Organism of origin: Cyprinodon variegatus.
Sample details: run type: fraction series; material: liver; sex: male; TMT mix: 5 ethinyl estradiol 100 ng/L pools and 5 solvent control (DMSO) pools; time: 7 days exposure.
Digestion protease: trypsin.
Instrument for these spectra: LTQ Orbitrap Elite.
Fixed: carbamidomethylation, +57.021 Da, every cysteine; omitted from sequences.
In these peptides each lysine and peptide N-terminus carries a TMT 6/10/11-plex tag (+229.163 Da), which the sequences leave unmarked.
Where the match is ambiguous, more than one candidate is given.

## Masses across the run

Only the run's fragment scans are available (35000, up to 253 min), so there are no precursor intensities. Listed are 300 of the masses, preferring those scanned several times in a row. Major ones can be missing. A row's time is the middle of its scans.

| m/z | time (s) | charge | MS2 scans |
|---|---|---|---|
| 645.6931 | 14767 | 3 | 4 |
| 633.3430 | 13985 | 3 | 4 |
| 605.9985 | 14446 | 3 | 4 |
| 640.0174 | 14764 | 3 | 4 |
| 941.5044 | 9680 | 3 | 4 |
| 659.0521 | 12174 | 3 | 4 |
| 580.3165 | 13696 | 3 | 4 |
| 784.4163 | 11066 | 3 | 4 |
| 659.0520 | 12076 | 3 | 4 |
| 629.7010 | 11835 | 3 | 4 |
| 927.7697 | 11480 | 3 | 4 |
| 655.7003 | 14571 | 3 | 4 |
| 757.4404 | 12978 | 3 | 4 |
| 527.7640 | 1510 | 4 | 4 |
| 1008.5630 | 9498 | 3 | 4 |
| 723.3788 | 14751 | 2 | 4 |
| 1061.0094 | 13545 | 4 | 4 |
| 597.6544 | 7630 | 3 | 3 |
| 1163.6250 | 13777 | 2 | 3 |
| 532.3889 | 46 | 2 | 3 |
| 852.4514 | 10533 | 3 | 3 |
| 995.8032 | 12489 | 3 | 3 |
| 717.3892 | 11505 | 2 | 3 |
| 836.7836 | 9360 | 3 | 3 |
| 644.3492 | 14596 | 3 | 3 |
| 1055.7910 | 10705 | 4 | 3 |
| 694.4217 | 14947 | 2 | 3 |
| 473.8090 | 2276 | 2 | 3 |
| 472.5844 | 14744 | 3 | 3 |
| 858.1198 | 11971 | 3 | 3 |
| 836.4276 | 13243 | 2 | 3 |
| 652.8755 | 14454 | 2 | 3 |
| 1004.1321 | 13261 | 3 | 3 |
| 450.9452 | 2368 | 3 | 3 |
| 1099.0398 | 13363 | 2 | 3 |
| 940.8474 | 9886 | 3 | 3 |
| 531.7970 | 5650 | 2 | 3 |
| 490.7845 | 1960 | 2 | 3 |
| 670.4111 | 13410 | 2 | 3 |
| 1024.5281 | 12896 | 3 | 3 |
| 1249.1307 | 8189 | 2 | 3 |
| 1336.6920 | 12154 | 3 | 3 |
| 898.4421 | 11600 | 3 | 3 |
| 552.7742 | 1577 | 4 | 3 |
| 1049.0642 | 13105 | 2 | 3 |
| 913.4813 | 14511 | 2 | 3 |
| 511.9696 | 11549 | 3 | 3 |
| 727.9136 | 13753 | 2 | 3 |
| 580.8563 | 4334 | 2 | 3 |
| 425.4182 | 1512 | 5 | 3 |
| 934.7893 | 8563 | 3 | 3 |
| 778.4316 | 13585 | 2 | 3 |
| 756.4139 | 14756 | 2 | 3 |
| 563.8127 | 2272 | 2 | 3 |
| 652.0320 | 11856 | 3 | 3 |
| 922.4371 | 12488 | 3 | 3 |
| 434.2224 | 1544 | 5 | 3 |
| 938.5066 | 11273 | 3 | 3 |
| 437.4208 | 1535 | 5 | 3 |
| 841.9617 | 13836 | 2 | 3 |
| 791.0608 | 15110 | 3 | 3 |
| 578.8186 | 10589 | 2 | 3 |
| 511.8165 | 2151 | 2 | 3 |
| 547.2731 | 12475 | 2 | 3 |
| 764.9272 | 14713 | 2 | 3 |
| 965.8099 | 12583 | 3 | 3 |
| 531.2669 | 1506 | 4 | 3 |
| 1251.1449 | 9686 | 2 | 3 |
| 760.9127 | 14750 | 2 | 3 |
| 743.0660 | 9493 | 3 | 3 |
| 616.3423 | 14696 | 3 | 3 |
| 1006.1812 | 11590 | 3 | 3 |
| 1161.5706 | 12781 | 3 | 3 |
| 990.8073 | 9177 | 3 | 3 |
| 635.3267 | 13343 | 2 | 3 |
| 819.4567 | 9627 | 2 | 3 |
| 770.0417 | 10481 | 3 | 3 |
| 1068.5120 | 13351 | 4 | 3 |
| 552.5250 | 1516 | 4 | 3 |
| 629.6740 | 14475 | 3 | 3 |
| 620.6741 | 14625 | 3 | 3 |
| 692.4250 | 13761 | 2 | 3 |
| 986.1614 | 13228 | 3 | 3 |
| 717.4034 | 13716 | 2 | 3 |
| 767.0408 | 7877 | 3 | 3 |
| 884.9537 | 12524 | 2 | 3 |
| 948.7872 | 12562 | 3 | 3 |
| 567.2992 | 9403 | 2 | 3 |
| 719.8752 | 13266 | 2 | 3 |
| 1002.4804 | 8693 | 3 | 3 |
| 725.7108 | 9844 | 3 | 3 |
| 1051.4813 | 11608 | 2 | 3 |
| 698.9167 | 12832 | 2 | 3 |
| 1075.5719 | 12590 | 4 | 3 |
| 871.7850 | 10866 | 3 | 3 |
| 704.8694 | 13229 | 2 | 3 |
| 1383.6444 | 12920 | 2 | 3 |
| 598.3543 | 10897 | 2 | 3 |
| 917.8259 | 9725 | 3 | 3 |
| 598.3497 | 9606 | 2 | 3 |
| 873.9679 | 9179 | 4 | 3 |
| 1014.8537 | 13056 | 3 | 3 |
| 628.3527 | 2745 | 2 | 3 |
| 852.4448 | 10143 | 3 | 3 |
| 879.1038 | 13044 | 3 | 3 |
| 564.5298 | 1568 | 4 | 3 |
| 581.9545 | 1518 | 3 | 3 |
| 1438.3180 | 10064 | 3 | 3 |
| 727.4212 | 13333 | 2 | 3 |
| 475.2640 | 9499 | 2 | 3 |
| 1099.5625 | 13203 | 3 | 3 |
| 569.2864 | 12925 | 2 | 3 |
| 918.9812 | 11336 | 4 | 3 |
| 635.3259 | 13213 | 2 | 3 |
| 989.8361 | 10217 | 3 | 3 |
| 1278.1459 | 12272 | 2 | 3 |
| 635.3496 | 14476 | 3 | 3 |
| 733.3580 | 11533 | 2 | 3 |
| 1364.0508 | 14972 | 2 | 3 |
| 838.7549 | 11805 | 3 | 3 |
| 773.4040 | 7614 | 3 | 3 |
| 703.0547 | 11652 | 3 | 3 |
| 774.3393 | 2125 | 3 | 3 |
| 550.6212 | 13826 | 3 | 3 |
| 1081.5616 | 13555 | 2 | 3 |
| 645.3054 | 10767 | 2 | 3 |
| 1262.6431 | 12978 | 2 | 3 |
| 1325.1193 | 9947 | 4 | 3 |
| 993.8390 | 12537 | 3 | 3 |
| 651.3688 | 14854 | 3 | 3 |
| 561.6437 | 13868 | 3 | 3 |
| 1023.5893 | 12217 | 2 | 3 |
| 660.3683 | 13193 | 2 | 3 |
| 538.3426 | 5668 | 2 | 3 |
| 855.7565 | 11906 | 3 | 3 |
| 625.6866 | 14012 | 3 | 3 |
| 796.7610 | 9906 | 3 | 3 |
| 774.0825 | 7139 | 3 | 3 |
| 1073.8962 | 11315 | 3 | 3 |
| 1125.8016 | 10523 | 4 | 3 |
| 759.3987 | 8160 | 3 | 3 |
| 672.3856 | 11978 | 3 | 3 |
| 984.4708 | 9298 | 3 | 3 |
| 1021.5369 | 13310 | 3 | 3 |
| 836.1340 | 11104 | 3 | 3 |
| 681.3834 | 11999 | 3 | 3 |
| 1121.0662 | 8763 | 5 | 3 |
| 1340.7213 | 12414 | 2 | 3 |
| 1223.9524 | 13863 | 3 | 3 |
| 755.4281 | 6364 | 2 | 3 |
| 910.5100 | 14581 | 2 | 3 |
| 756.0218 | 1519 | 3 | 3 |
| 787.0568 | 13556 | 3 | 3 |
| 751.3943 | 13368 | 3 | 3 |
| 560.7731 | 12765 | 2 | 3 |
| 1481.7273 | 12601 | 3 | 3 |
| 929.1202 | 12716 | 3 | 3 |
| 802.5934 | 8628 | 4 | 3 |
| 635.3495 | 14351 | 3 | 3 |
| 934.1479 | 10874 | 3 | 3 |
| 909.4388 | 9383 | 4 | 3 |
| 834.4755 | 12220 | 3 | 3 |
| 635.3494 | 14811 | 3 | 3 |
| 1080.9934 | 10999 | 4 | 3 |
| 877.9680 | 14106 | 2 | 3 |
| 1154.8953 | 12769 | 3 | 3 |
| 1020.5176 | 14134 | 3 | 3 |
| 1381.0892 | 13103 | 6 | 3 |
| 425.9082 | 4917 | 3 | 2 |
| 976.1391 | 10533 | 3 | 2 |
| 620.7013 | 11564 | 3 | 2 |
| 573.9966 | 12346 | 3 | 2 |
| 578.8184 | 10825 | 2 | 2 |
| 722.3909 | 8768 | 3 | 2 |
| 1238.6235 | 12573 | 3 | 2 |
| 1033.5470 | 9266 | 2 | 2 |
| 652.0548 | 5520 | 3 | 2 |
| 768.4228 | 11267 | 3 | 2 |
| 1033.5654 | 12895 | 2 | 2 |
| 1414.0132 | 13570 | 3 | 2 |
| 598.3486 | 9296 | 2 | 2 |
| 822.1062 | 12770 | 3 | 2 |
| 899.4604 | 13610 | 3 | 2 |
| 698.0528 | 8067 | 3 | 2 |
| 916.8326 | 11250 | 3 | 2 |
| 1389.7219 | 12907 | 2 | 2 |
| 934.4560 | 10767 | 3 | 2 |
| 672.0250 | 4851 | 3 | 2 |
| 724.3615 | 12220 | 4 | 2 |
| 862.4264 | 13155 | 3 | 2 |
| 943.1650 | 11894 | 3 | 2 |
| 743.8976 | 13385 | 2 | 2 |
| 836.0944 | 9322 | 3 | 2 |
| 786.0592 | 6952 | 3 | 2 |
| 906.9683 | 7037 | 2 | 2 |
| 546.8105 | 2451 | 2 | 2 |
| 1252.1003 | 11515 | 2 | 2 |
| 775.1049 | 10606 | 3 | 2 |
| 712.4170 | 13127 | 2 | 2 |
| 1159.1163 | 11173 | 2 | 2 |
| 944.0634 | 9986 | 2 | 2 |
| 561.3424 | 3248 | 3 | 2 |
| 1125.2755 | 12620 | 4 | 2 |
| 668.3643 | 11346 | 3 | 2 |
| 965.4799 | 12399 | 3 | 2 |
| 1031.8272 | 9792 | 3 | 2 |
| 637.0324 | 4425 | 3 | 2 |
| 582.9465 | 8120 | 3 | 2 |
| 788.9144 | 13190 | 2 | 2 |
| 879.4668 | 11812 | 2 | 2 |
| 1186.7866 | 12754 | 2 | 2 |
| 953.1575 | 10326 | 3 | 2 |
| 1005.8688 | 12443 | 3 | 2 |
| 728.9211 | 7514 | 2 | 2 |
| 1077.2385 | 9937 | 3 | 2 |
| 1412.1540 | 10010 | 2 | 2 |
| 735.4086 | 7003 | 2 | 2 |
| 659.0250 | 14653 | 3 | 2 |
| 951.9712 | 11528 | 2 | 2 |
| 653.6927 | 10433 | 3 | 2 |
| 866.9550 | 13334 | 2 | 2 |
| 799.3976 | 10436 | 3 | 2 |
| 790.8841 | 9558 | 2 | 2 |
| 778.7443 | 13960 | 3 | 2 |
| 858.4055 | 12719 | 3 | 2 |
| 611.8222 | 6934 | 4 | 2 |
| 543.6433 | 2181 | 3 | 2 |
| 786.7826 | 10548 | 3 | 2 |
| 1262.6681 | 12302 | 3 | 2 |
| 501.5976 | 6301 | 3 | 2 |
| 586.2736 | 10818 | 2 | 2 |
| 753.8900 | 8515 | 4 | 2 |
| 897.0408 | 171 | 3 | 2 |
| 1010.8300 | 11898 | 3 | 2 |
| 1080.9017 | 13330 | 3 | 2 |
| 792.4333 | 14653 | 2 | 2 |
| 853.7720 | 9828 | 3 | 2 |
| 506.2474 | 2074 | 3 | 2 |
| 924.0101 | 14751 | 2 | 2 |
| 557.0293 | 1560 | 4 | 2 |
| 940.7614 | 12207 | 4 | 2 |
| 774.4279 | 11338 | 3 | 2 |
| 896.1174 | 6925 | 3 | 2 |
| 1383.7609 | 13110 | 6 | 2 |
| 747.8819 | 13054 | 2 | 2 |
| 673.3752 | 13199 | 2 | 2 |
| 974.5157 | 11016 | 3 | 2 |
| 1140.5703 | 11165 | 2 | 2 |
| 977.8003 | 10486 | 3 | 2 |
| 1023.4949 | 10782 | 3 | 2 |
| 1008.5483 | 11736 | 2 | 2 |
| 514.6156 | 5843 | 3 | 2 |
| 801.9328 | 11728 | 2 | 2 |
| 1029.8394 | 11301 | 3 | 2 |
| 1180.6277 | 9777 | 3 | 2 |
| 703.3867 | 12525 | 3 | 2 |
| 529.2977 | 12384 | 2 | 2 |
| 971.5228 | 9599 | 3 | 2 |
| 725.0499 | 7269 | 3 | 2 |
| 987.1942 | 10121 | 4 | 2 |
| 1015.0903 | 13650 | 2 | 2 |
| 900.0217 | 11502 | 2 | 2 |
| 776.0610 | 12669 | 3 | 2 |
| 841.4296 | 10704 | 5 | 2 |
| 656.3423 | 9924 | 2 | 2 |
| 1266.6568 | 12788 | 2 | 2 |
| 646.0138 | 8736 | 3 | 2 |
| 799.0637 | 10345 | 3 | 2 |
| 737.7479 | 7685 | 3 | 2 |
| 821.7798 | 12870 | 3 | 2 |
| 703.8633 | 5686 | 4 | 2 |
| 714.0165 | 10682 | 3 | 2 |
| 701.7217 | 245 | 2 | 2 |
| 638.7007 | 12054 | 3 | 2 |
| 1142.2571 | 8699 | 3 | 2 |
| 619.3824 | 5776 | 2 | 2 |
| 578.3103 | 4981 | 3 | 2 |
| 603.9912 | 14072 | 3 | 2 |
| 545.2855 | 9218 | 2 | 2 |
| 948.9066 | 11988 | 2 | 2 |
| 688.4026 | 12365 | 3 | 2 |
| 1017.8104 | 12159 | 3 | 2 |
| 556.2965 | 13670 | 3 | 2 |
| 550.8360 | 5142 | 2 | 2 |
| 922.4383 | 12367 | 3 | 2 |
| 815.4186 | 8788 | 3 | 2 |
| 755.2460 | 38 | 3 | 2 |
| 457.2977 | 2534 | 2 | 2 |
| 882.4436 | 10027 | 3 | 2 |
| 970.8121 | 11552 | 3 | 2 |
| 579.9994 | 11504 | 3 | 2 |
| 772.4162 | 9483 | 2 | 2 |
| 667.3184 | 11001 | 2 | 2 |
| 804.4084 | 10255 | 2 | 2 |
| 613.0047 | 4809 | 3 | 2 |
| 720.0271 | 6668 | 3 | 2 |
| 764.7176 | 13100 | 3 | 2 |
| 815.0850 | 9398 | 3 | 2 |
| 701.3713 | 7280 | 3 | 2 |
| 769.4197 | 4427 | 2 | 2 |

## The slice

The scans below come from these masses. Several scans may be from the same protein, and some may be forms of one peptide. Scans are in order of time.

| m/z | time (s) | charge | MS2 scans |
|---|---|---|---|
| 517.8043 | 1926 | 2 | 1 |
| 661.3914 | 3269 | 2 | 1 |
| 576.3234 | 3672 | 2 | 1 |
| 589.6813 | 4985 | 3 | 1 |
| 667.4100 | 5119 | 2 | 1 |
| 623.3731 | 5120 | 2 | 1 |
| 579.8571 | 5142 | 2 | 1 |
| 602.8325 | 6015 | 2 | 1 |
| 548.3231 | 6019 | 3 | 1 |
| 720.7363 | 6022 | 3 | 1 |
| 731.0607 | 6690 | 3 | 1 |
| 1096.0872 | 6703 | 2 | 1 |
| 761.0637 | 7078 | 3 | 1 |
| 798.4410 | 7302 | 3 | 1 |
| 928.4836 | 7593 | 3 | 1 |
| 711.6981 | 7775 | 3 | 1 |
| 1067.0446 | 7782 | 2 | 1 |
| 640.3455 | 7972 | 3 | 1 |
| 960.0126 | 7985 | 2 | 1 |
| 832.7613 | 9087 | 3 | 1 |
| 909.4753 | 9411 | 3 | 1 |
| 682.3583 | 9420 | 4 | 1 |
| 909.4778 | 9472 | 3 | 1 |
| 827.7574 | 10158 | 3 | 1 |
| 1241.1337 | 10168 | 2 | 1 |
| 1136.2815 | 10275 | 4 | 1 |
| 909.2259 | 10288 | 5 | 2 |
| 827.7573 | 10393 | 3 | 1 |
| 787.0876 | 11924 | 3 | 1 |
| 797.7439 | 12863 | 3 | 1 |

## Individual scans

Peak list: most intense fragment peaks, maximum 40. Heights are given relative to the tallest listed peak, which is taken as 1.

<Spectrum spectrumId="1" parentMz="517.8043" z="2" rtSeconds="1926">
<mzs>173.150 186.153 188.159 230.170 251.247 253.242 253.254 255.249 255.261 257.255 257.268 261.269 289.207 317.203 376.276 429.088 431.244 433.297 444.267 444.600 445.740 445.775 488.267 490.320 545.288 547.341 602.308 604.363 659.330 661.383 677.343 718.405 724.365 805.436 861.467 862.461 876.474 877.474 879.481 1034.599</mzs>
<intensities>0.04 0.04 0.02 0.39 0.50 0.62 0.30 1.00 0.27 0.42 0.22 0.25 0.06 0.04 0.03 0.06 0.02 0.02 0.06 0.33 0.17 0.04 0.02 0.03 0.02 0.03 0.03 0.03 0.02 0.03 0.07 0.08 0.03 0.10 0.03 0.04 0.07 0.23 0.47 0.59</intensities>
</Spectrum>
Candidate: SGGGGGGK - very likely, 90%
Protein: RNA helicase (A0A3Q2EBS6)
Fragment annotation: 1034.599 is p | 230.170 is tag ion | 718.405 is y7 | 289.207 is a1 | 317.203 is b1 | 376.276 is y1 | 602.308 is b6 | 490.320 is y3 | 604.363 is y5 | 547.341 is y4 | 661.383 is y6 | 659.330 is b7 | 431.244 is b3 | 488.267 is b4 | 545.288 is b5 | 433.297 is y2

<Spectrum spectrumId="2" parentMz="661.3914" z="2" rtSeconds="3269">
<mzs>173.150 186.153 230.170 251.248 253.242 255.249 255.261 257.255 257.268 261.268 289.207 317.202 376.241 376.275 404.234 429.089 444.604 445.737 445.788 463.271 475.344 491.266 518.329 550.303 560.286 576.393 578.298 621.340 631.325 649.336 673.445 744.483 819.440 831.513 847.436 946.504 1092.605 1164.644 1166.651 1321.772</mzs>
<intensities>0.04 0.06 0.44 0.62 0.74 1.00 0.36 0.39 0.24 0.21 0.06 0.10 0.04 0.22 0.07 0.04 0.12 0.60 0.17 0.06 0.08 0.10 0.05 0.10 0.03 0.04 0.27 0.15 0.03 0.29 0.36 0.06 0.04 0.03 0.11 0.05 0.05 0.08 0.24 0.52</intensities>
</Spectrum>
Candidate: SSSSAPTVK - near certain, 99%
Protein: Methylmalonate-semialdehyde/malonate-semialdehyde dehydrogenase [acylating], mitochondrial (A0A3Q2EJU0)
Fragment annotation: 1321.772 is p | 230.170 is tag ion | 673.445 is y4 | 649.336 is b5 | 578.298 is b4 | 376.275 is y1 | 621.340 is a5 | 847.436 is b7 | 317.202 is b1 | 550.303 is a4 | 491.266 is b3 | 475.344 is y2 | 404.234 is b2 | 289.207 is a1 | 744.483 is y5 | 463.271 is a3 | 946.504 is b8 | 576.393 is y3 | 376.241 is a2 | 819.440 is a7 | 831.513 is y6 | 560.286 is b4-H2O | 631.325 is b5-H2O

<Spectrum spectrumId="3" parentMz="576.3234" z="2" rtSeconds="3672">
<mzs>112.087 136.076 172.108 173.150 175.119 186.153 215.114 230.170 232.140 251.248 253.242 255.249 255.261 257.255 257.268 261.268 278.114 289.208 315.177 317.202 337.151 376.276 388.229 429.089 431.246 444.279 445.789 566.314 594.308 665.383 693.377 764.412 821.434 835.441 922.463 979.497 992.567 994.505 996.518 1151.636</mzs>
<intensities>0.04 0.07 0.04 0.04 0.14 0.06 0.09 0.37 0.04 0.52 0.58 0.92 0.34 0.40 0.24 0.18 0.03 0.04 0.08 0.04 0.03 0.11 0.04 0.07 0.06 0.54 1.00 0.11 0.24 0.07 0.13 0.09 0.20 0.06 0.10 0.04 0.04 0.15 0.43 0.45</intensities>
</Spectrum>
Candidate: SGGYVAGVGR - near certain, 99%
Protein: Regucalcin (A0A3Q2DD71)
Fragment annotation: 1151.636 is p | 230.170 is tag ion | 594.308 is b4 | 821.434 is b7 | 175.119 is y1 | 693.377 is b5 | 566.314 is a4 | 764.412 is b6 | 215.114 is y2-NH3 | 136.076 is immonium Y | 665.383 is a5 | 431.246 is b3 | 835.441 is y9 | 388.229 is y4 | 232.140 is y2 | 317.202 is b1 | 112.087 is immonium R-NH3 | 289.208 is a1

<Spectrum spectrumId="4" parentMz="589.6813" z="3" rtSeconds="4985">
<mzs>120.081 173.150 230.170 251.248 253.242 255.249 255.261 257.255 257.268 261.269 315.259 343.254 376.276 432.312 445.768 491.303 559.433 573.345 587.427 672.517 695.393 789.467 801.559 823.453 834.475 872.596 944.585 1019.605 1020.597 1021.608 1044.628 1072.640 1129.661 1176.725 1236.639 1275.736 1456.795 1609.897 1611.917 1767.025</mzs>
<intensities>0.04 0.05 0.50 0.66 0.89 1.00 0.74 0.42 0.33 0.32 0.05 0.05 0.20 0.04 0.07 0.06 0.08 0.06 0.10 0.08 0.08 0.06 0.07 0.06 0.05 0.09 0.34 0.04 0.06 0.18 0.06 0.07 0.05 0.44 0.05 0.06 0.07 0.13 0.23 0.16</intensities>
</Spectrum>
Candidate: KLEDQGFDK - near certain, 99%
Protein: Barrier-to-autointegration factor-like protein (A0A3Q2CDU2)
Fragment annotation: 230.170 is tag ion | 944.585 is b4 | 376.276 is y1 | 1767.025 is p | 587.427 is b1 | 559.433 is a1 | 672.517 is a2 | 695.393 is y4 | 801.559 is a3 | 1072.640 is b5 | 491.303 is y2 | 823.453 is y5 | 1129.661 is b6 | 120.081 is immonium F

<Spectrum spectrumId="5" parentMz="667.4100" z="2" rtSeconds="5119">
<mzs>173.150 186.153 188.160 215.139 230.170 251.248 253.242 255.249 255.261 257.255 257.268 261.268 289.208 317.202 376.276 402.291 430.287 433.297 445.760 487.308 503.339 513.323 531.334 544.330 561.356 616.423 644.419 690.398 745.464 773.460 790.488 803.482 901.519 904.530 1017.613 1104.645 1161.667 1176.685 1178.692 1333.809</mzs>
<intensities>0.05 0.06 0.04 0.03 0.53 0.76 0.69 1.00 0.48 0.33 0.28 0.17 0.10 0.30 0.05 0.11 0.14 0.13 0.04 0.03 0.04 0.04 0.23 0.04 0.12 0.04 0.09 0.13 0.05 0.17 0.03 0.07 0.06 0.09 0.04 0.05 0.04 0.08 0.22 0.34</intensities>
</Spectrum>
Candidate: SITLEQGK - near certain, 99%
Protein: Methylmalonate-semialdehyde/malonate-semialdehyde dehydrogenase [acylating], mitochondrial (A0A3Q2EJU0)
Fragment annotation: 230.170 is tag ion | 1333.809 is p | 317.202 is b1 | 531.334 is b3 | 773.460 is b5 | 430.287 is b2 | 690.398 is y4 | 433.297 is y2 | 561.356 is y3 | 402.291 is a2 | 289.208 is a1 | 904.530 is y6 | 644.419 is b4 | 803.482 is y5 | 901.519 is b6 | 376.276 is y1 | 745.464 is a5 | 513.323 is b3-H2O | 616.423 is a4 | 544.330 is y3-NH3 | 503.339 is a3 | 1017.613 is y7

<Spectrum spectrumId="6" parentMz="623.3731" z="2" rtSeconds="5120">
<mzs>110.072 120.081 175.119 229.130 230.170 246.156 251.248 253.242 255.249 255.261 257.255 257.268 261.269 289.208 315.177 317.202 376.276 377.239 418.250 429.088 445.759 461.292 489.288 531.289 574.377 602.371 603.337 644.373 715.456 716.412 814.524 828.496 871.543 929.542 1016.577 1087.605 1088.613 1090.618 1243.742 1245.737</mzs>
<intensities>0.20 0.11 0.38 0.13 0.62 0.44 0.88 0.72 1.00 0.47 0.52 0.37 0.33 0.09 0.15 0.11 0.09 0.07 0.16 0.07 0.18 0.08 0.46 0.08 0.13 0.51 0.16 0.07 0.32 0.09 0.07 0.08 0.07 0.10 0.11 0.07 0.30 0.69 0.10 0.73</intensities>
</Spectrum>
Candidate: STAILVGEAR - near certain, 99%
Protein: Methylmalonate-semialdehyde/malonate-semialdehyde dehydrogenase [acylating], mitochondrial (A0A3Q2EJU0)
Fragment annotation: 1245.737 is p | 230.170 is tag ion | 602.371 is b4 | 489.288 is b3 | 246.156 is y2 | 175.119 is y1 | 715.456 is b5 | 418.250 is b2 | 574.377 is a4 | 229.130 is y2-NH3 | 317.202 is b1 | 929.542 is y9 | 289.208 is a1 | 531.289 is y5 | 461.292 is a3 | 828.496 is y8 | 644.373 is y6 | 814.524 is b6 | 871.543 is b7

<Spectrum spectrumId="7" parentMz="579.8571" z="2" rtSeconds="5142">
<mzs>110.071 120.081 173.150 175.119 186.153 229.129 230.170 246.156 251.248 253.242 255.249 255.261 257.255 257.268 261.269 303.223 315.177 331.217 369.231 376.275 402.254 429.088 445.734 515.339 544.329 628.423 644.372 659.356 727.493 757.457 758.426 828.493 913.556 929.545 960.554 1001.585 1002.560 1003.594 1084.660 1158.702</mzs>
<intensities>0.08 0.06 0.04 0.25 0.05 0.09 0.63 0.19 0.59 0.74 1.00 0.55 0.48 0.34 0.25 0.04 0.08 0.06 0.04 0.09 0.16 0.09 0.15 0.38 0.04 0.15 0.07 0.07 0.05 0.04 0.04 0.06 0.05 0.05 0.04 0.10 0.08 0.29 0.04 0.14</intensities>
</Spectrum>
Against scan 6, this peptide measures about 87.03 Da lighter. The peaks in common include scan 6's y1, y2, y6 and y8. Shifted by that mass: that scan's b2 to 331.217 (b1 here), b3 to 402.254 (b2 here), b4 to 515.339 (b3 here), b5 to 628.423 (b4 here), b6 to 727.493 (b5 here).
Candidate: TAILVGEAR - near certain, 99%
Protein: Methylmalonate-semialdehyde/malonate-semialdehyde dehydrogenase [acylating], mitochondrial (A0A3Q2EJU0)
Fragment annotation: 230.170 is tag ion | 515.339 is b3 | 175.119 is y1 | 246.156 is y2 | 402.254 is b2 | 628.423 is b4 | 1158.702 is p | 229.129 is y2-NH3 | 644.372 is y6 | 828.493 is y8 | 331.217 is b1 | 913.556 is b7 | 727.493 is b5 | 303.223 is a1 | 757.457 is y7

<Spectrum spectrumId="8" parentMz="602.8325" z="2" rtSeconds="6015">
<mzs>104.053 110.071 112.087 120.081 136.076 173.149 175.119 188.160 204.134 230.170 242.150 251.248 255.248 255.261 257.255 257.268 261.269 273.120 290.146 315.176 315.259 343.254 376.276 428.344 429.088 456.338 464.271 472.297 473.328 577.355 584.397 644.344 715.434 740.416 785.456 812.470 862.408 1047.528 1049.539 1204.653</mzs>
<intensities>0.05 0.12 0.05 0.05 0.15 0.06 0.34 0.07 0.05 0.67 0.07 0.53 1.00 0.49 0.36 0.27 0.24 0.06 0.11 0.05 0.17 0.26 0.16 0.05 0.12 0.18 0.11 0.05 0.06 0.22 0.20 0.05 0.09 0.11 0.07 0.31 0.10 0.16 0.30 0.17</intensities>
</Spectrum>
Candidate: LIQMAEDR - near certain, 98%
Protein: a variant or close relative of RNA helicase (A0A3Q2EBS6)
Fragment annotation: 230.170 is tag ion | 175.119 is y1 | 343.254 is b1 | 584.397 is b3 | 456.338 is b2 | 1204.653 is p | 315.259 is a1 | 290.146 is y2 | 862.408 is y7 | 715.434 is b4 | 273.120 is y2-NH3 | 112.087 is immonium R-NH3 | 428.344 is a2 | 104.053 is immonium M

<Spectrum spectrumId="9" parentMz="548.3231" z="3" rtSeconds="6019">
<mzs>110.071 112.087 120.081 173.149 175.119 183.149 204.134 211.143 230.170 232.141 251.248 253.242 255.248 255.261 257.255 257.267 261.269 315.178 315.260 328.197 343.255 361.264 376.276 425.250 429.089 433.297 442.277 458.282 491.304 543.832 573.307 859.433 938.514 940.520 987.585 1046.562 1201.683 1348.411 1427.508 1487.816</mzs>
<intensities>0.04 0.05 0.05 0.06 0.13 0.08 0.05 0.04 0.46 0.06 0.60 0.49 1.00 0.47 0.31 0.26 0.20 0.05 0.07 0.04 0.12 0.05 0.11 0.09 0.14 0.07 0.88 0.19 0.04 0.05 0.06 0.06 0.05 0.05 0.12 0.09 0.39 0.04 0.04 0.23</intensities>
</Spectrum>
Candidate: LN(+0.98)DGKVDPLGR - near certain, 99%
Protein: Regucalcin (A0A3Q2DD71)
Fragment annotation: 442.277 is y4 | 230.170 is tag ion | 1201.683 is b7 | 458.282 is b2 | 175.119 is y1 | 987.585 is b5 | 343.255 is b1 | 425.250 is y4-NH3 | 315.260 is a1 | 573.307 is b3 | 232.141 is y2 | 543.832 is b6²⁺ | 112.087 is immonium R-NH3 | 328.197 is y3-NH3

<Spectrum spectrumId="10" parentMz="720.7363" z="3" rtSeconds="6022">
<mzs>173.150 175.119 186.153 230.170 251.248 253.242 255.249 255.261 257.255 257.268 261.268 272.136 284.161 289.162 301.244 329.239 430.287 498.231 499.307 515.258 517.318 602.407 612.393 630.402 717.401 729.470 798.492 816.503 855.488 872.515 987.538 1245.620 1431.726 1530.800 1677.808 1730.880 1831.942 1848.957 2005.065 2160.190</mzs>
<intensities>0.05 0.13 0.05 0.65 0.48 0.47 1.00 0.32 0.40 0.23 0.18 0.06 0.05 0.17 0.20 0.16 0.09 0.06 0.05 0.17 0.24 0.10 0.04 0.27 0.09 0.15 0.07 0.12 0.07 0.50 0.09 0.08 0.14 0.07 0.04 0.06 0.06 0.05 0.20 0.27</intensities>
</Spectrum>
Candidate: VTSLVSVEEDKPENR - near certain, 99%
Protein: Regucalcin (A0A3Q2DD71)
Fragment annotation: 230.170 is tag ion | 872.515 is y5 | 630.402 is b4 | 2160.190 is p | 517.318 is b3 | 301.244 is a1 | 515.258 is y4 | 289.162 is y2 | 329.239 is b1 | 729.470 is b5 | 1431.726 is y10 | 175.119 is y1 | 816.503 is b6 | 602.407 is a4 | 987.538 is y6 | 430.287 is b2 | 1245.620 is y8 | 855.488 is y5-NH3 | 798.492 is b6-H2O | 1530.800 is y11 | 272.136 is y2-NH3 | 498.231 is y4-NH3 | 499.307 is b3-H2O | 612.393 is b4-H2O

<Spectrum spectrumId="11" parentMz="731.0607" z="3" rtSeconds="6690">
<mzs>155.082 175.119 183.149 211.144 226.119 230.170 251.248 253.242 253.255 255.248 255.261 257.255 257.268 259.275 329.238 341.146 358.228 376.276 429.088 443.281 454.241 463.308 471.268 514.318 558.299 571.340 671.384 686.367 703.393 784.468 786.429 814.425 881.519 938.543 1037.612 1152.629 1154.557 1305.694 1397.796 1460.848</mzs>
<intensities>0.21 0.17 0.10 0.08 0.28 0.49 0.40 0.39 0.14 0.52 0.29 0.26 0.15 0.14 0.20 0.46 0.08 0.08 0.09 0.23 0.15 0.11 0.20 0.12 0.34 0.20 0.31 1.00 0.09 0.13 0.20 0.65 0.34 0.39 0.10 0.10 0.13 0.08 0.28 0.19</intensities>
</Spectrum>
Candidate: VNAGDQPGADVGPLISPQAR - near certain, 99%
Protein: Methylmalonate-semialdehyde/malonate-semialdehyde dehydrogenase [acylating], mitochondrial (A0A3Q2EJU0)
Fragment annotation: 686.367 is b5 | 814.425 is b6 | 230.170 is tag ion | 341.146 is int. DQP | 938.543 is y9 | 558.299 is y5 | 881.519 is y8 | 671.384 is y6 | 226.119 is int. QP | 443.281 is b2 | 155.082 is int. PG | 786.429 is a6 | 471.268 is y4 | 571.340 is b4 | 329.238 is b1 | 175.119 is y1 | 454.241 is y4-NH3 | 1154.557 is b10 | 784.468 is y7 | 514.318 is b3 | 1152.629 is y11 | 1037.612 is y10 | 183.149 is int. PL-CO | 211.144 is int. PL

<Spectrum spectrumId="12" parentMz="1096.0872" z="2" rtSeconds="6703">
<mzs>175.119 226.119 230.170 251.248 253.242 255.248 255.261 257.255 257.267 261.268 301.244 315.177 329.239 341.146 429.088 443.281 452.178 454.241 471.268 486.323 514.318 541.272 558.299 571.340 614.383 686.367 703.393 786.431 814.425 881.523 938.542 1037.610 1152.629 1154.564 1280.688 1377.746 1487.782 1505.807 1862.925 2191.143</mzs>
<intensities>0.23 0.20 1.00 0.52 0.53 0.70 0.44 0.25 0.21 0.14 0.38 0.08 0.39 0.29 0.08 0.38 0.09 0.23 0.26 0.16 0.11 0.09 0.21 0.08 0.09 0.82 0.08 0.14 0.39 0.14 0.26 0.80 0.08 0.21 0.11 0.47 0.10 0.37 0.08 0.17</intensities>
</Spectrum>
Same neutral mass as scan 11, at another charge and at about the same time. Shared peaks include that scan's b10, y1, y4, y5, y8, y9, y10 and y11.
Candidate: VNAGDQPGADVGPLISPQAR - near certain, 99%
Protein: Methylmalonate-semialdehyde/malonate-semialdehyde dehydrogenase [acylating], mitochondrial (A0A3Q2EJU0)
Fragment annotation: 230.170 is tag ion | 686.367 is b5 | 1037.610 is y10 | 1377.746 is y14 | 329.239 is b1 | 814.425 is b6 | 443.281 is b2 | 301.244 is a1 | 1505.807 is y15 | 341.146 is int. DQP | 938.542 is y9 | 471.268 is y4 | 454.241 is y4-NH3 | 175.119 is y1 | 1154.564 is b10 | 558.299 is y5 | 226.119 is int. QP | 486.323 is a3 | 786.431 is a6 | 881.523 is y8 | 514.318 is b3 | 1280.688 is y13 | 541.272 is y5-NH3 | 571.340 is b4 | 1862.925 is y19 | 1152.629 is y11

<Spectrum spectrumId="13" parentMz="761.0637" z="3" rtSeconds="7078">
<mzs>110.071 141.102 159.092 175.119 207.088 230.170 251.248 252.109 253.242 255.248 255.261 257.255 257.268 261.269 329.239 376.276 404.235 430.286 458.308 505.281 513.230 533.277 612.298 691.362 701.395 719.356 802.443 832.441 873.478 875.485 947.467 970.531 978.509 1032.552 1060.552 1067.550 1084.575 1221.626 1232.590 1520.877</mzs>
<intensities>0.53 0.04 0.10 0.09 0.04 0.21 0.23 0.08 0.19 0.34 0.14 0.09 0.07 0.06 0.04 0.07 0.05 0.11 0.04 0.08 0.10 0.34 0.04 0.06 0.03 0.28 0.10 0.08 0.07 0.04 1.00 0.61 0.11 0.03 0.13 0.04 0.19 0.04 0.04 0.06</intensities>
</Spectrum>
Candidate: SSEWLDIHNPATNEVIAR - near certain, 99%
Protein: Methylmalonate-semialdehyde/malonate-semialdehyde dehydrogenase [acylating], mitochondrial (A0A3Q2EJU0)
Fragment annotation: 947.467 is b6 | 970.531 is y9 | 110.071 is immonium H | 533.277 is b3 | 719.356 is b4 | 230.170 is tag ion | 1084.575 is y10 | 1060.552 is b7 | 513.230 is int. PATNE | 802.443 is y7 | 159.092 is immonium W | 175.119 is y1 | 832.441 is b5 | 252.109 is int. HN | 505.281 is a3 | 873.478 is y8 | 691.362 is a4 | 404.235 is b2 | 458.308 is y4 | 1221.626 is y11 | 1067.550 is y10-NH3 | 612.298 is int. PATNEV | 701.395 is y6 | 1032.552 is a7

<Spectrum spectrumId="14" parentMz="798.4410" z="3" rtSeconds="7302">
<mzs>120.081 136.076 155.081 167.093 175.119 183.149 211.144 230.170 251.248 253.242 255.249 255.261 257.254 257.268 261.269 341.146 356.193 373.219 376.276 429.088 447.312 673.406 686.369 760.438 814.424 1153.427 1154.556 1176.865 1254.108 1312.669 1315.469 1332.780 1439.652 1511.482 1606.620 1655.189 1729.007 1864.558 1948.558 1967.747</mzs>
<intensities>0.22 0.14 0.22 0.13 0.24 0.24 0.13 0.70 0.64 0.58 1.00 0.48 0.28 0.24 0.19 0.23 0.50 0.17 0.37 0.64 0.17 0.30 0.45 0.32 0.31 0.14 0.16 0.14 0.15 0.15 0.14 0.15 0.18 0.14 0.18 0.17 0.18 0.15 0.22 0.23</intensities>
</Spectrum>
Candidate: VNAGDQPGADVGPLISPEAK - very likely, 90%
Protein: a variant or close relative of Methylmalonate-semialdehyde/malonate-semialdehyde dehydrogenase [acylating], mitochondrial (A0A3Q2EJU0)
Fragment annotation: 230.170 is tag ion | 686.369 is b5 | 376.276 is y1 | 760.438 is y5 | 814.424 is b6 | 673.406 is y4 | 447.312 is y2 | 1154.556 is b10

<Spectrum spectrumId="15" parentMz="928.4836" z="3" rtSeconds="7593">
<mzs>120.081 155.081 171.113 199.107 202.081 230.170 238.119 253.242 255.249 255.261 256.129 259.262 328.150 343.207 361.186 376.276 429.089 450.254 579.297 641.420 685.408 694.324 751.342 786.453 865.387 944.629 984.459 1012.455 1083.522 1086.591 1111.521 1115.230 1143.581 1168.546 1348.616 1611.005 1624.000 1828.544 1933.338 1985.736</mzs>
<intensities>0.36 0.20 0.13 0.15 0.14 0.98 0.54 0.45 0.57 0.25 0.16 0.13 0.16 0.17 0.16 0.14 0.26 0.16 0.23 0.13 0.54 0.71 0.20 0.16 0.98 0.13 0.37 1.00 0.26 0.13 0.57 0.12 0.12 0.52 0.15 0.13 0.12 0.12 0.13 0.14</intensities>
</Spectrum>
Candidate: GYEN(+0.98)GNFVGPTILSNVRPDM(+15.99)K - toss-up, 55% or GYEN(+0.98)GNFVGPTILSNVRP(+15.99)DMK - long shot, 20% or GYEN(+0.98)GNFVGP(+15.99)TILSNVRPDMK - long shot, 15%
Protein: a variant or close relative of Methylmalonate-semialdehyde/malonate-semialdehyde dehydrogenase [acylating], mitochondrial (A0A3Q2EJU0)
Fragment annotation for the leading candidate: 1012.455 is b7 | 230.170 is tag ion | 865.387 is b6 | 694.324 is b4 | 1111.521 is b8 | 238.119 is int. GPT-H2O | 1168.546 is b9 | 984.459 is a7 | 120.081 is immonium F | 1083.522 is a8 | 579.297 is b3 | 155.081 is int. GP | 751.342 is b5 | 450.254 is b2 | 256.129 is int. GPT | 361.186 is int. NFV | 199.107 is int. PT | 376.276 is y1 | 202.081 is int. SN | 1086.591 is y7-H2O | 171.113 is int. PT-CO

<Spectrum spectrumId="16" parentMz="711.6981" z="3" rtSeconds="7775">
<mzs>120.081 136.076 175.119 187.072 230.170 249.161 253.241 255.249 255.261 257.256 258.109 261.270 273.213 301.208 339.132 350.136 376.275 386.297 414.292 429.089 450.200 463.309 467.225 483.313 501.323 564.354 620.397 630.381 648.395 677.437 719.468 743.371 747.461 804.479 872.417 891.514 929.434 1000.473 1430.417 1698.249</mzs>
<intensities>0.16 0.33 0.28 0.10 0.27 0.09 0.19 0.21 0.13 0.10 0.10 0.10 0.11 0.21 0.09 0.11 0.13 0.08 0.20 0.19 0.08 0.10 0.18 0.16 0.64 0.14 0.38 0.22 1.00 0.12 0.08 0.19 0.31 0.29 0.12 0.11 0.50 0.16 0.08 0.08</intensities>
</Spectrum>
Candidate: AISFVGSNQAGEYIYER - near certain, 99%
Protein: a variant or close relative of Methylmalonate-semialdehyde/malonate-semialdehyde dehydrogenase [acylating], mitochondrial (A0A3Q2EJU0)
Fragment annotation: 648.395 is b4 | 501.323 is b3 | 929.434 is y7 | 620.397 is a4 | 136.076 is immonium Y | 747.461 is b5 | 804.479 is b6 | 175.119 is y1 | 230.170 is tag ion | 630.381 is b4-H2O | 301.208 is b1 | 414.292 is b2 | 743.371 is y5 | 467.225 is y3 | 1000.473 is y8 | 483.313 is b3-H2O | 120.081 is immonium F | 872.417 is y6 | 273.213 is a1 | 891.514 is b7 | 350.136 is int. GEY | 187.072 is int. GE | 258.109 is int. AGE | 450.200 is y3-NH3 | 719.468 is a5 | 386.297 is a2

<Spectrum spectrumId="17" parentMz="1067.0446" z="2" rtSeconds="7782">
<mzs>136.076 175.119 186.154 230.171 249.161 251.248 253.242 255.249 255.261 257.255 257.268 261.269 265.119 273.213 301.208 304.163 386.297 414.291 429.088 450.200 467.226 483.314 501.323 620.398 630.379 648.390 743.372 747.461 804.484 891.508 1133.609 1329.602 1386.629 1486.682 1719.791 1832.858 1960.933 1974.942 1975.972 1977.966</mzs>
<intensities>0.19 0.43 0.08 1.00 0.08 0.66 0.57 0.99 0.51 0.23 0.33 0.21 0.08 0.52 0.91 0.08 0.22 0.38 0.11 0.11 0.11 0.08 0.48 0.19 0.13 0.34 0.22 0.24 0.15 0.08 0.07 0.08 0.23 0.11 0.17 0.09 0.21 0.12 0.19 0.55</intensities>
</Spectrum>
The same neutral mass as scan 16, in a different charge state and at about the same time. Shared peaks include that scan's b3, b4, b5, b6, b7, y1, y3 and y5.
Candidate: AISFVGSNQAGEYIYER - near certain, 99%
Protein: a variant or close relative of Methylmalonate-semialdehyde/malonate-semialdehyde dehydrogenase [acylating], mitochondrial (A0A3Q2EJU0)
Fragment annotation: 230.171 is tag ion | 301.208 is b1 | 273.213 is a1 | 501.323 is b3 | 175.119 is y1 | 414.291 is b2 | 648.390 is b4 | 747.461 is b5 | 1386.629 is y12 | 386.297 is a2 | 743.372 is y5 | 620.398 is a4 | 136.076 is immonium Y | 1719.791 is y15 | 804.484 is b6 | 630.379 is b4-H2O | 450.200 is y3-NH3 | 467.226 is y3 | 1832.858 is y16 | 1329.602 is y11 | 483.314 is b3-H2O | 891.508 is b7 | 304.163 is y2 | 1133.609 is b9

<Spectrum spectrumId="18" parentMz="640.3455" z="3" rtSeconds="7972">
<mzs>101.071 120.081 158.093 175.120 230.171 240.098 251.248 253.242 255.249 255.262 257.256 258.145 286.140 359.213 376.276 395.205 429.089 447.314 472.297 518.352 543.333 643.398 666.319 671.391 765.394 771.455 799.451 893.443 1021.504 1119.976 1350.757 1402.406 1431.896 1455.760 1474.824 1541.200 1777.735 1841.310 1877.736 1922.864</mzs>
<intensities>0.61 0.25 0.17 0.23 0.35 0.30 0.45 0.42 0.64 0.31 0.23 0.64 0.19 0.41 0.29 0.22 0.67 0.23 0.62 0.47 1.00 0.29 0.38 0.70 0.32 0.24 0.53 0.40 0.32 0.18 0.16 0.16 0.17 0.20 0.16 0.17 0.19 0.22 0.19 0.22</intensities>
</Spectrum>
Candidate: ELAQQVQQVAAEYGR - near certain, 99%
Protein: RNA helicase (A0A3Q2EBS6)
Fragment annotation: 543.333 is b3 | 671.391 is b4 | 472.297 is b2 | 101.071 is immonium Q | 799.451 is b5 | 359.213 is b1 | 893.443 is y8 | 666.319 is y6 | 230.171 is tag ion | 765.394 is y7 | 1021.504 is y9 | 643.398 is a4 | 771.455 is a5 | 175.120 is y1 | 395.205 is y3 | 158.093 is y1-NH3

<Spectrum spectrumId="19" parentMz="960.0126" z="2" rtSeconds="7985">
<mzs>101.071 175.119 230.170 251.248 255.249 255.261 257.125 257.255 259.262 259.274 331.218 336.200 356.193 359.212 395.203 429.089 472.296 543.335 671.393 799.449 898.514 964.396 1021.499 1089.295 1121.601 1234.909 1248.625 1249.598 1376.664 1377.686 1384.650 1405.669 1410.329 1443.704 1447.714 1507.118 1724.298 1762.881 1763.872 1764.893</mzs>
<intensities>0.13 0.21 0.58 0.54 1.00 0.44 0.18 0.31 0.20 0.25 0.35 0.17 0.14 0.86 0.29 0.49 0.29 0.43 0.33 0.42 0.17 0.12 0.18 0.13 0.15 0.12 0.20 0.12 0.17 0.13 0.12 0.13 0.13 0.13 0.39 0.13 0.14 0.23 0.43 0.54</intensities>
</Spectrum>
Same neutral mass as scan 18, in a different charge state and at about the same time. The peaks in common include scan 18's b1, b2, b3, b4, b5, y1, y3 and y9.
Candidate: ELAQQVQQVAAEYGR - near certain, 99%
Protein: RNA helicase (A0A3Q2EBS6)
Fragment annotation: 359.212 is b1 | 230.170 is tag ion | 543.335 is b3 | 799.449 is b5 | 1447.714 is y13 | 331.218 is a1 | 671.393 is b4 | 472.296 is b2 | 395.203 is y3 | 175.119 is y1 | 1248.625 is y11 | 1021.499 is y9 | 898.514 is b6 | 356.193 is int. QQV | 101.071 is immonium Q

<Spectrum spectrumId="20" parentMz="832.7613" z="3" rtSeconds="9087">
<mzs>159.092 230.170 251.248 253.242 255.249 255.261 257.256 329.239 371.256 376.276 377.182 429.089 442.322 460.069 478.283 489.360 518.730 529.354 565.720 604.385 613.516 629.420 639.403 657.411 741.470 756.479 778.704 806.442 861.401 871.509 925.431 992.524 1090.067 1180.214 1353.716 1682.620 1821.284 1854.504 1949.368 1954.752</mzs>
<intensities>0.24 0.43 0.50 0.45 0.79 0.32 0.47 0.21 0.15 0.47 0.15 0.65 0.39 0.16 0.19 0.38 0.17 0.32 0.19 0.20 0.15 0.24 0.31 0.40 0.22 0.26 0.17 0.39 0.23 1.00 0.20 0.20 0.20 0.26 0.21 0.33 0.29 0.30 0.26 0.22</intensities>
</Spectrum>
Candidate: VLSQVDISNGM(+15.99)DWSDDLK - near certain, 99%
Protein: Regucalcin (A0A3Q2DD71)
Fragment annotation: 871.509 is b6 | 376.276 is y1 | 230.170 is tag ion | 657.411 is b4 | 806.442 is y5 | 442.322 is b2 | 489.360 is y2 | 529.354 is b3 | 639.403 is b4-H2O | 756.479 is b5 | 159.092 is immonium W | 629.420 is a4 | 329.239 is b1 | 604.385 is y3 | 992.524 is y6

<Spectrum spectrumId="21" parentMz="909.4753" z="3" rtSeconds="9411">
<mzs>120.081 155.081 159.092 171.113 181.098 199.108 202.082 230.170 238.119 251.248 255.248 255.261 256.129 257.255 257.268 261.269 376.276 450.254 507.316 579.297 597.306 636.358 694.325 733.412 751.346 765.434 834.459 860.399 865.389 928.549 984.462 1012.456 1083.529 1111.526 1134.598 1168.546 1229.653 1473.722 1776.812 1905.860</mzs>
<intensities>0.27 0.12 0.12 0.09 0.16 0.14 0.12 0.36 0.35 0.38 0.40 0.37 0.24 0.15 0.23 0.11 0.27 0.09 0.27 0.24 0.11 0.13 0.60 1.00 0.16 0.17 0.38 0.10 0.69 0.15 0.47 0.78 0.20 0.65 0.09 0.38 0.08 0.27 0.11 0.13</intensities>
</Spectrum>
Candidate: GYEN(+0.98)GNFVGPTIISNVTPEMK - near certain, 99%
Protein: Methylmalonate-semialdehyde/malonate-semialdehyde dehydrogenase [acylating], mitochondrial (A0A3Q2EJU0)
Fragment annotation: 733.412 is y4 | 1012.456 is b7 | 865.389 is b6 | 1111.526 is b8 | 694.325 is b4 | 984.462 is a7 | 834.459 is y5 | 1168.546 is b9 | 230.170 is tag ion | 238.119 is int. GPT-H2O | 120.081 is immonium F | 507.316 is y2 | 376.276 is y1 | 579.297 is b3 | 256.129 is int. GPT | 1083.529 is a8 | 751.346 is b5 | 181.098 is int. PT-H2O | 199.108 is int. PT | 636.358 is y3 | 155.081 is int. GP | 202.082 is int. SN | 1134.598 is y8 | 450.254 is b2 | 171.113 is int. PT-CO

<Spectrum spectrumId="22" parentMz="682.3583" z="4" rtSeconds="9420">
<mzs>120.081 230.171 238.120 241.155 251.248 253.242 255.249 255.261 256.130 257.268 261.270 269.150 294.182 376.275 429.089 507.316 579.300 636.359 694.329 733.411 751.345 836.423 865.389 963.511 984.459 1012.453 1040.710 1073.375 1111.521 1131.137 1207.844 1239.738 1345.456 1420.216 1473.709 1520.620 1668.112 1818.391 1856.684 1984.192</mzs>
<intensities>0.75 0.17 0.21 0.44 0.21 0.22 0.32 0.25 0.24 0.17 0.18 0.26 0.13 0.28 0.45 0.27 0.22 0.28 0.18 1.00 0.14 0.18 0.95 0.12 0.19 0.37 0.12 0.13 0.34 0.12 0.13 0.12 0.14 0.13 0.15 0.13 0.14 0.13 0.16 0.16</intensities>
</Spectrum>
Same neutral mass as scan 21, at another charge and at about the same time. The peaks in common include that scan's b5, b6, b7, b8, y1, y2, y3 and y4.
Candidate: GYEN(+0.98)GNFVGPTIISNVTPEMK - near certain, 99%
Protein: Methylmalonate-semialdehyde/malonate-semialdehyde dehydrogenase [acylating], mitochondrial (A0A3Q2EJU0)
Fragment annotation: 733.411 is y4 | 865.389 is b6 | 120.081 is immonium F | 1012.453 is b7 | 1111.521 is b8 | 636.359 is y3 | 376.275 is y1 | 507.316 is y2 | 256.130 is int. GPT | 579.300 is b3 | 238.120 is int. GPT-H2O | 984.459 is a7 | 694.329 is b4 | 230.171 is tag ion | 751.345 is b5

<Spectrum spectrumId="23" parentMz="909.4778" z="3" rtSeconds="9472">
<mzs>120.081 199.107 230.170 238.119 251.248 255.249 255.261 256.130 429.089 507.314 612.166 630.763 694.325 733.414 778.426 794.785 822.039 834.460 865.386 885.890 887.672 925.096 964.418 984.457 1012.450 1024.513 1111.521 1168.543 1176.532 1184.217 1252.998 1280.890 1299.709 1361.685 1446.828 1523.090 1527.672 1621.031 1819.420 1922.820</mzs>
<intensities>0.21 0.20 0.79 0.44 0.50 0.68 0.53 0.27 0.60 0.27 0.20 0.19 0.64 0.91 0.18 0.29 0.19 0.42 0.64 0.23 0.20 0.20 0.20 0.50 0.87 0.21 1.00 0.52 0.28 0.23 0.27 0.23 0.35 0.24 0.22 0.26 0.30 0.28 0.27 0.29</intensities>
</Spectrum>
Same neutral mass as scan 22, in a different charge state. The peaks in common include that scan's b4, b6, b7, b8, y2 and y4.
Candidate: GYEN(+0.98)GNFVGPTIISNVTPEMK - very likely, 85%
Protein: Methylmalonate-semialdehyde/malonate-semialdehyde dehydrogenase [acylating], mitochondrial (A0A3Q2EJU0)
Fragment annotation: 1111.521 is b8 | 733.414 is y4 | 1012.450 is b7 | 230.170 is tag ion | 865.386 is b6 | 694.325 is b4 | 1168.543 is b9 | 984.457 is a7 | 238.119 is int. GPT-H2O | 834.460 is y5 | 256.130 is int. GPT | 507.314 is y2 | 120.081 is immonium F

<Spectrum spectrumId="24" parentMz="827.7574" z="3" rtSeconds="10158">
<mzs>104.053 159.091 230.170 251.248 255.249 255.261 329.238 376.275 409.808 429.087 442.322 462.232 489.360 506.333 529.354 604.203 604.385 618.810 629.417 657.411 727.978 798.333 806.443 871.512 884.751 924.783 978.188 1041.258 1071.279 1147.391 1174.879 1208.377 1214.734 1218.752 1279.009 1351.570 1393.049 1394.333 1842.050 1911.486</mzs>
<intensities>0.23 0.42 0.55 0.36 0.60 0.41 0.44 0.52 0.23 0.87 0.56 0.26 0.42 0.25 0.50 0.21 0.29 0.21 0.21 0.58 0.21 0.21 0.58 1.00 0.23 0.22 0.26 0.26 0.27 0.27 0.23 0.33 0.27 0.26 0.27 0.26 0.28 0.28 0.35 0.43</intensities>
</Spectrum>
Compared with scan 20, this peptide measures about 15.01 Da lighter. Recurring here: that scan's b2, b3, b4, b6, y1, y2, y3 and y5.
Candidate: VLSQVDISN(+0.98)GMDWSDDLK - very likely, 90%
Protein: Regucalcin (A0A3Q2DD71)
Fragment annotation: 871.512 is b6 | 806.443 is y5 | 657.411 is b4 | 442.322 is b2 | 230.170 is tag ion | 376.275 is y1 | 529.354 is b3 | 329.238 is b1 | 159.091 is immonium W | 489.360 is y2 | 604.385 is y3 | 104.053 is immonium M | 629.417 is a4

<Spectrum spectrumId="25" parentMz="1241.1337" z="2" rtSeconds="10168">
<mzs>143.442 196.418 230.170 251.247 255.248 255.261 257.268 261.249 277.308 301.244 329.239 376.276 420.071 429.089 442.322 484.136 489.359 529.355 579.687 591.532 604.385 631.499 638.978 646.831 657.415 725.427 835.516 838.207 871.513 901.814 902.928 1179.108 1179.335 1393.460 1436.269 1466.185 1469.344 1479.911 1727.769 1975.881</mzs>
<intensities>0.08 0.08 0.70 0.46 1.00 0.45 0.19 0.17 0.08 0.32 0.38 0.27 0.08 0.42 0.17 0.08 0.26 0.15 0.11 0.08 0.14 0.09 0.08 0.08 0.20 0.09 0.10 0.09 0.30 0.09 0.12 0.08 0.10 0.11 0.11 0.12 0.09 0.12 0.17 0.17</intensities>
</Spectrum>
Same neutral mass as scan 24, in a different charge state and at about the same time. The peaks in common include that scan's b1, b2, b3, b4, b6, y1, y2 and y3.
Candidate: VLSQVDISN(+0.98)GMDWSDDLK - very likely, 85%
Protein: Regucalcin (A0A3Q2DD71)
Fragment annotation: 230.170 is tag ion | 329.239 is b1 | 301.244 is a1 | 871.513 is b6 | 376.276 is y1 | 489.359 is y2 | 657.415 is b4 | 442.322 is b2 | 1975.881 is b16-NH3 | 529.355 is b3 | 604.385 is y3

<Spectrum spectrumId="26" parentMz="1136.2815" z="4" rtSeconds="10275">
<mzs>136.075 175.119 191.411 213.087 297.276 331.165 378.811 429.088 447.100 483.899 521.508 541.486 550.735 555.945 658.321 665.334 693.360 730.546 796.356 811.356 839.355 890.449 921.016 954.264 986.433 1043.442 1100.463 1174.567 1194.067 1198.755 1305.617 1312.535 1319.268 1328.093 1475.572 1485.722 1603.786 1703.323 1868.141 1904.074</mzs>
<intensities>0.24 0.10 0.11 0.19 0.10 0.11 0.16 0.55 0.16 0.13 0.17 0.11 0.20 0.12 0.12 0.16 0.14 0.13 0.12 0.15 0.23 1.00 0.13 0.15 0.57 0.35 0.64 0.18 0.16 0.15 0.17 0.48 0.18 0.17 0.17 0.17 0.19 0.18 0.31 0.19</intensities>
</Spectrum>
Candidate: TTSCCFGGPDYSELYVTSASLGLDQSELQQQPQAGNTFR - toss-up, 60%
Protein: Regucalcin (A0A3Q2DD71), if the peptide is right
Fragment annotation: 890.449 is y8 | 1100.463 is b8 | 986.433 is b6 | 1312.535 is b10 | 1043.442 is b7 | 136.075 is immonium Y | 839.355 is b5 | 213.087 is int. PD | 1603.786 is y14 | 665.334 is y6 | 811.356 is a5 | 175.119 is y1

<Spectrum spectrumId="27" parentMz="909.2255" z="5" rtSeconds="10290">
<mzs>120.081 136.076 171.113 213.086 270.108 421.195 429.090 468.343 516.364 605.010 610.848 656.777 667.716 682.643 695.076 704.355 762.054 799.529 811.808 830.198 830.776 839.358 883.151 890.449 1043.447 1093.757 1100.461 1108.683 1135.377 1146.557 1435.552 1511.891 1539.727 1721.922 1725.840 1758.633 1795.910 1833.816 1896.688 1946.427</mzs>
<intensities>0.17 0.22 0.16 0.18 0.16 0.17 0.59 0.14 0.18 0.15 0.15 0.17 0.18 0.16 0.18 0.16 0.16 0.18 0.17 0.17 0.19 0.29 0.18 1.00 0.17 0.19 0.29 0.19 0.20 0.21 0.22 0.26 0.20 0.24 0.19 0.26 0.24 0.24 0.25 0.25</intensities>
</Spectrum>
Candidate: TTSCCFGGPDYSELYVTSASLGLDQSELQQQPQAGNTFR - toss-up, 60%
Protein: Regucalcin (A0A3Q2DD71), if the peptide is right
Fragment annotation: 890.449 is y8 | 839.358 is b5 | 1100.461 is b8 | 136.076 is immonium Y | 1146.557 is y10 | 120.081 is immonium F | 1043.447 is b7 | 270.108 is int. GPD

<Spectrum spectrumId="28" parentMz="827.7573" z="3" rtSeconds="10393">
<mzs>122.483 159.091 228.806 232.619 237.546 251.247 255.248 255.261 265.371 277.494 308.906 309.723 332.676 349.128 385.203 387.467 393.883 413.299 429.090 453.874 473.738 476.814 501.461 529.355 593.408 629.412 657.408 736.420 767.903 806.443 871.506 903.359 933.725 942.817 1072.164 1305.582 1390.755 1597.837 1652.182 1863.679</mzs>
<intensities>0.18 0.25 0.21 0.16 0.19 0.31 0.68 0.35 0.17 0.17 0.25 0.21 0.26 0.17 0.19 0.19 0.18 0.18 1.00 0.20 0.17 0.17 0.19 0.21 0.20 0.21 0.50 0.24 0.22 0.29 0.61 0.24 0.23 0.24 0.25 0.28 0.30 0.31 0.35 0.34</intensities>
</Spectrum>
Candidate: VLSQVDISN(+0.98)GMDWSDDLK - toss-up, 45%
Protein: Regucalcin (A0A3Q2DD71), if the peptide is right
Fragment annotation: 871.506 is b6 | 657.408 is b4 | 806.443 is y5 | 159.091 is immonium W | 529.355 is b3

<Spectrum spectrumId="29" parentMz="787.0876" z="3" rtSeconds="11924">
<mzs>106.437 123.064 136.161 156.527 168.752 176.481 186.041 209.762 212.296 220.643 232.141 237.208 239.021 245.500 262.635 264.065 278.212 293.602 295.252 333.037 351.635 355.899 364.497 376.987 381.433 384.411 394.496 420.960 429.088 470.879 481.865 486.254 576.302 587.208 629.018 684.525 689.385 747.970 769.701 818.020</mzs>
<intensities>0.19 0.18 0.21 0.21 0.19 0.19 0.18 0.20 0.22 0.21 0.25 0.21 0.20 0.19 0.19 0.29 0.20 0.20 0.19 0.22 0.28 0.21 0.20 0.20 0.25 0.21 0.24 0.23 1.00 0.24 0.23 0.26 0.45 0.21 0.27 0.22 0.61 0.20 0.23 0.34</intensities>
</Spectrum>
Candidate: VCSLIQSGVDEGAQLLLDGR - toss-up, 60%
Protein: Methylmalonate-semialdehyde/malonate-semialdehyde dehydrogenase [acylating], mitochondrial (A0A3Q2EJU0), if the peptide is right
Fragment annotation: 689.385 is b4 | 576.302 is b3 | 232.141 is y2

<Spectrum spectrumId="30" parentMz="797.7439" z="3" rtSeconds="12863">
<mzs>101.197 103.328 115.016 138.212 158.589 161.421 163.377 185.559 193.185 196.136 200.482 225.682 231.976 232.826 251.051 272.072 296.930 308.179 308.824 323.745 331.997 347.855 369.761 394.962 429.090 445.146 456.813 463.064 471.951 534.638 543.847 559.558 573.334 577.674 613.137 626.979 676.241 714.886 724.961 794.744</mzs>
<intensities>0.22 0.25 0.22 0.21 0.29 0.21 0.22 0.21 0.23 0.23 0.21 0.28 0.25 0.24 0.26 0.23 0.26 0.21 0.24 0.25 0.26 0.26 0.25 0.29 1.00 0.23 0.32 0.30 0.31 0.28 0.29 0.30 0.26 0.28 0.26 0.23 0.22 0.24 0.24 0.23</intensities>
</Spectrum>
Candidate: HPDPLTAAIPWQDM(+15.99)SLPTR - toss-up, 45% or LPRFGSSSQGSNEEVPSLDR - long shot, 5%
Protein: Zinc finger protein 365 (A0A3Q2E4N6), if the peptide is right
Fragment annotation for the leading candidate: 573.334 is y5 | 714.886 is b11²⁺

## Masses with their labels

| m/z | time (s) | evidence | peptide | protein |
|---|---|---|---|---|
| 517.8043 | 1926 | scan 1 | SGGGGGGK | RNA helicase (A0A3Q2EBS6) |
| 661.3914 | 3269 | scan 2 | SSSSAPTVK | Methylmalonate-semialdehyde/malonate-semialdehyde dehydrogenase [acylating], mitochondrial (A0A3Q2EJU0) |
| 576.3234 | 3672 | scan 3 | SGGYVAGVGR | Regucalcin (A0A3Q2DD71) |
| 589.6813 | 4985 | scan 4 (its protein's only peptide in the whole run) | KLEDQGFDK | Barrier-to-autointegration factor-like protein (A0A3Q2CDU2) (rests on one peptide) |
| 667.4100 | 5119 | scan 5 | SITLEQGK | Methylmalonate-semialdehyde/malonate-semialdehyde dehydrogenase [acylating], mitochondrial (A0A3Q2EJU0) |
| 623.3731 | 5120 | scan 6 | STAILVGEAR | Methylmalonate-semialdehyde/malonate-semialdehyde dehydrogenase [acylating], mitochondrial (A0A3Q2EJU0) |
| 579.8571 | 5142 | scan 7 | TAILVGEAR | Methylmalonate-semialdehyde/malonate-semialdehyde dehydrogenase [acylating], mitochondrial (A0A3Q2EJU0) |
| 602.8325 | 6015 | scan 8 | LIQMAEDR | a variant or close relative of RNA helicase (A0A3Q2EBS6) |
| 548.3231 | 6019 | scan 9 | LN(+0.98)DGKVDPLGR | Regucalcin (A0A3Q2DD71) |
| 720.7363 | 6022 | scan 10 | VTSLVSVEEDKPENR | Regucalcin (A0A3Q2DD71) |
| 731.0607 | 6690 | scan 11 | VNAGDQPGADVGPLISPQAR | Methylmalonate-semialdehyde/malonate-semialdehyde dehydrogenase [acylating], mitochondrial (A0A3Q2EJU0) |
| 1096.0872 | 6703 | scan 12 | VNAGDQPGADVGPLISPQAR | Methylmalonate-semialdehyde/malonate-semialdehyde dehydrogenase [acylating], mitochondrial (A0A3Q2EJU0) |
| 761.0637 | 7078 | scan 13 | SSEWLDIHNPATNEVIAR | Methylmalonate-semialdehyde/malonate-semialdehyde dehydrogenase [acylating], mitochondrial (A0A3Q2EJU0) |
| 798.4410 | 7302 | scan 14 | VNAGDQPGADVGPLISPEAK | a variant or close relative of Methylmalonate-semialdehyde/malonate-semialdehyde dehydrogenase [acylating], mitochondrial (A0A3Q2EJU0) |
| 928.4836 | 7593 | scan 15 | GYEN(+0.98)GNFVGPTILSNVRPDM(+15.99)K (site uncertain) | a variant or close relative of Methylmalonate-semialdehyde/malonate-semialdehyde dehydrogenase [acylating], mitochondrial (A0A3Q2EJU0) |
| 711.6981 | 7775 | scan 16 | AISFVGSNQAGEYIYER | a variant or close relative of Methylmalonate-semialdehyde/malonate-semialdehyde dehydrogenase [acylating], mitochondrial (A0A3Q2EJU0) |
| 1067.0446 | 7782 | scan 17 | AISFVGSNQAGEYIYER | a variant or close relative of Methylmalonate-semialdehyde/malonate-semialdehyde dehydrogenase [acylating], mitochondrial (A0A3Q2EJU0) |
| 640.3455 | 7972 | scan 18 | ELAQQVQQVAAEYGR | RNA helicase (A0A3Q2EBS6) |
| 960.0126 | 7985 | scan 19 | ELAQQVQQVAAEYGR | RNA helicase (A0A3Q2EBS6) |
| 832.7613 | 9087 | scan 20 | VLSQVDISNGM(+15.99)DWSDDLK | Regucalcin (A0A3Q2DD71) |
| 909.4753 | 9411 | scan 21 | GYEN(+0.98)GNFVGPTIISNVTPEMK | Methylmalonate-semialdehyde/malonate-semialdehyde dehydrogenase [acylating], mitochondrial (A0A3Q2EJU0) |
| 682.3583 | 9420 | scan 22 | GYEN(+0.98)GNFVGPTIISNVTPEMK | Methylmalonate-semialdehyde/malonate-semialdehyde dehydrogenase [acylating], mitochondrial (A0A3Q2EJU0) |
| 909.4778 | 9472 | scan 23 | GYEN(+0.98)GNFVGPTIISNVTPEMK | Methylmalonate-semialdehyde/malonate-semialdehyde dehydrogenase [acylating], mitochondrial (A0A3Q2EJU0) |
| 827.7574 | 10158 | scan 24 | VLSQVDISN(+0.98)GMDWSDDLK | Regucalcin (A0A3Q2DD71) |
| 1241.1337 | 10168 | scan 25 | VLSQVDISN(+0.98)GMDWSDDLK | Regucalcin (A0A3Q2DD71) |
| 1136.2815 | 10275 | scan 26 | TTSCCFGGPDYSELYVTSASLGLDQSELQQQPQAGNTFR (uncertain) | Regucalcin (A0A3Q2DD71), if the peptide is right |
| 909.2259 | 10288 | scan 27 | TTSCCFGGPDYSELYVTSASLGLDQSELQQQPQAGNTFR (uncertain) | Regucalcin (A0A3Q2DD71), if the peptide is right |
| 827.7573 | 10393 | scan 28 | VLSQVDISN(+0.98)GMDWSDDLK (only a guess) | Regucalcin (A0A3Q2DD71), if the peptide is right |
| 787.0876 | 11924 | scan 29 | VCSLIQSGVDEGAQLLLDGR (uncertain) | Methylmalonate-semialdehyde/malonate-semialdehyde dehydrogenase [acylating], mitochondrial (A0A3Q2EJU0), if the peptide is right |
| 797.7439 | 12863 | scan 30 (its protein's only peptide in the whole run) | HPDPLTAAIPWQDM(+15.99)SLPTR (only a guess) | Zinc finger protein 365 (A0A3Q2E4N6), if the peptide is right (rests on one peptide) |

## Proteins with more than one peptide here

- Scans 1, 8, 18 and 19: 3 peptides of RNA helicase (A0A3Q2EBS6) or of its close relatives.
- Scans 2, 5, 6, 7, 11, 12, 13, 14, 15, 16, 17, 21, 22 and 23: 10 peptides of Methylmalonate-semialdehyde/malonate-semialdehyde dehydrogenase [acylating], mitochondrial (A0A3Q2EJU0) or of its close relatives. Scan 29 may belong here too.
- Scans 3, 9, 10, 20, 24 and 25: 4 peptides of Regucalcin (A0A3Q2DD71). These scans cover residues 67-76, 88-113 and 145-162 of its 298 residues. Scans 26, 27 and 28 may belong here too.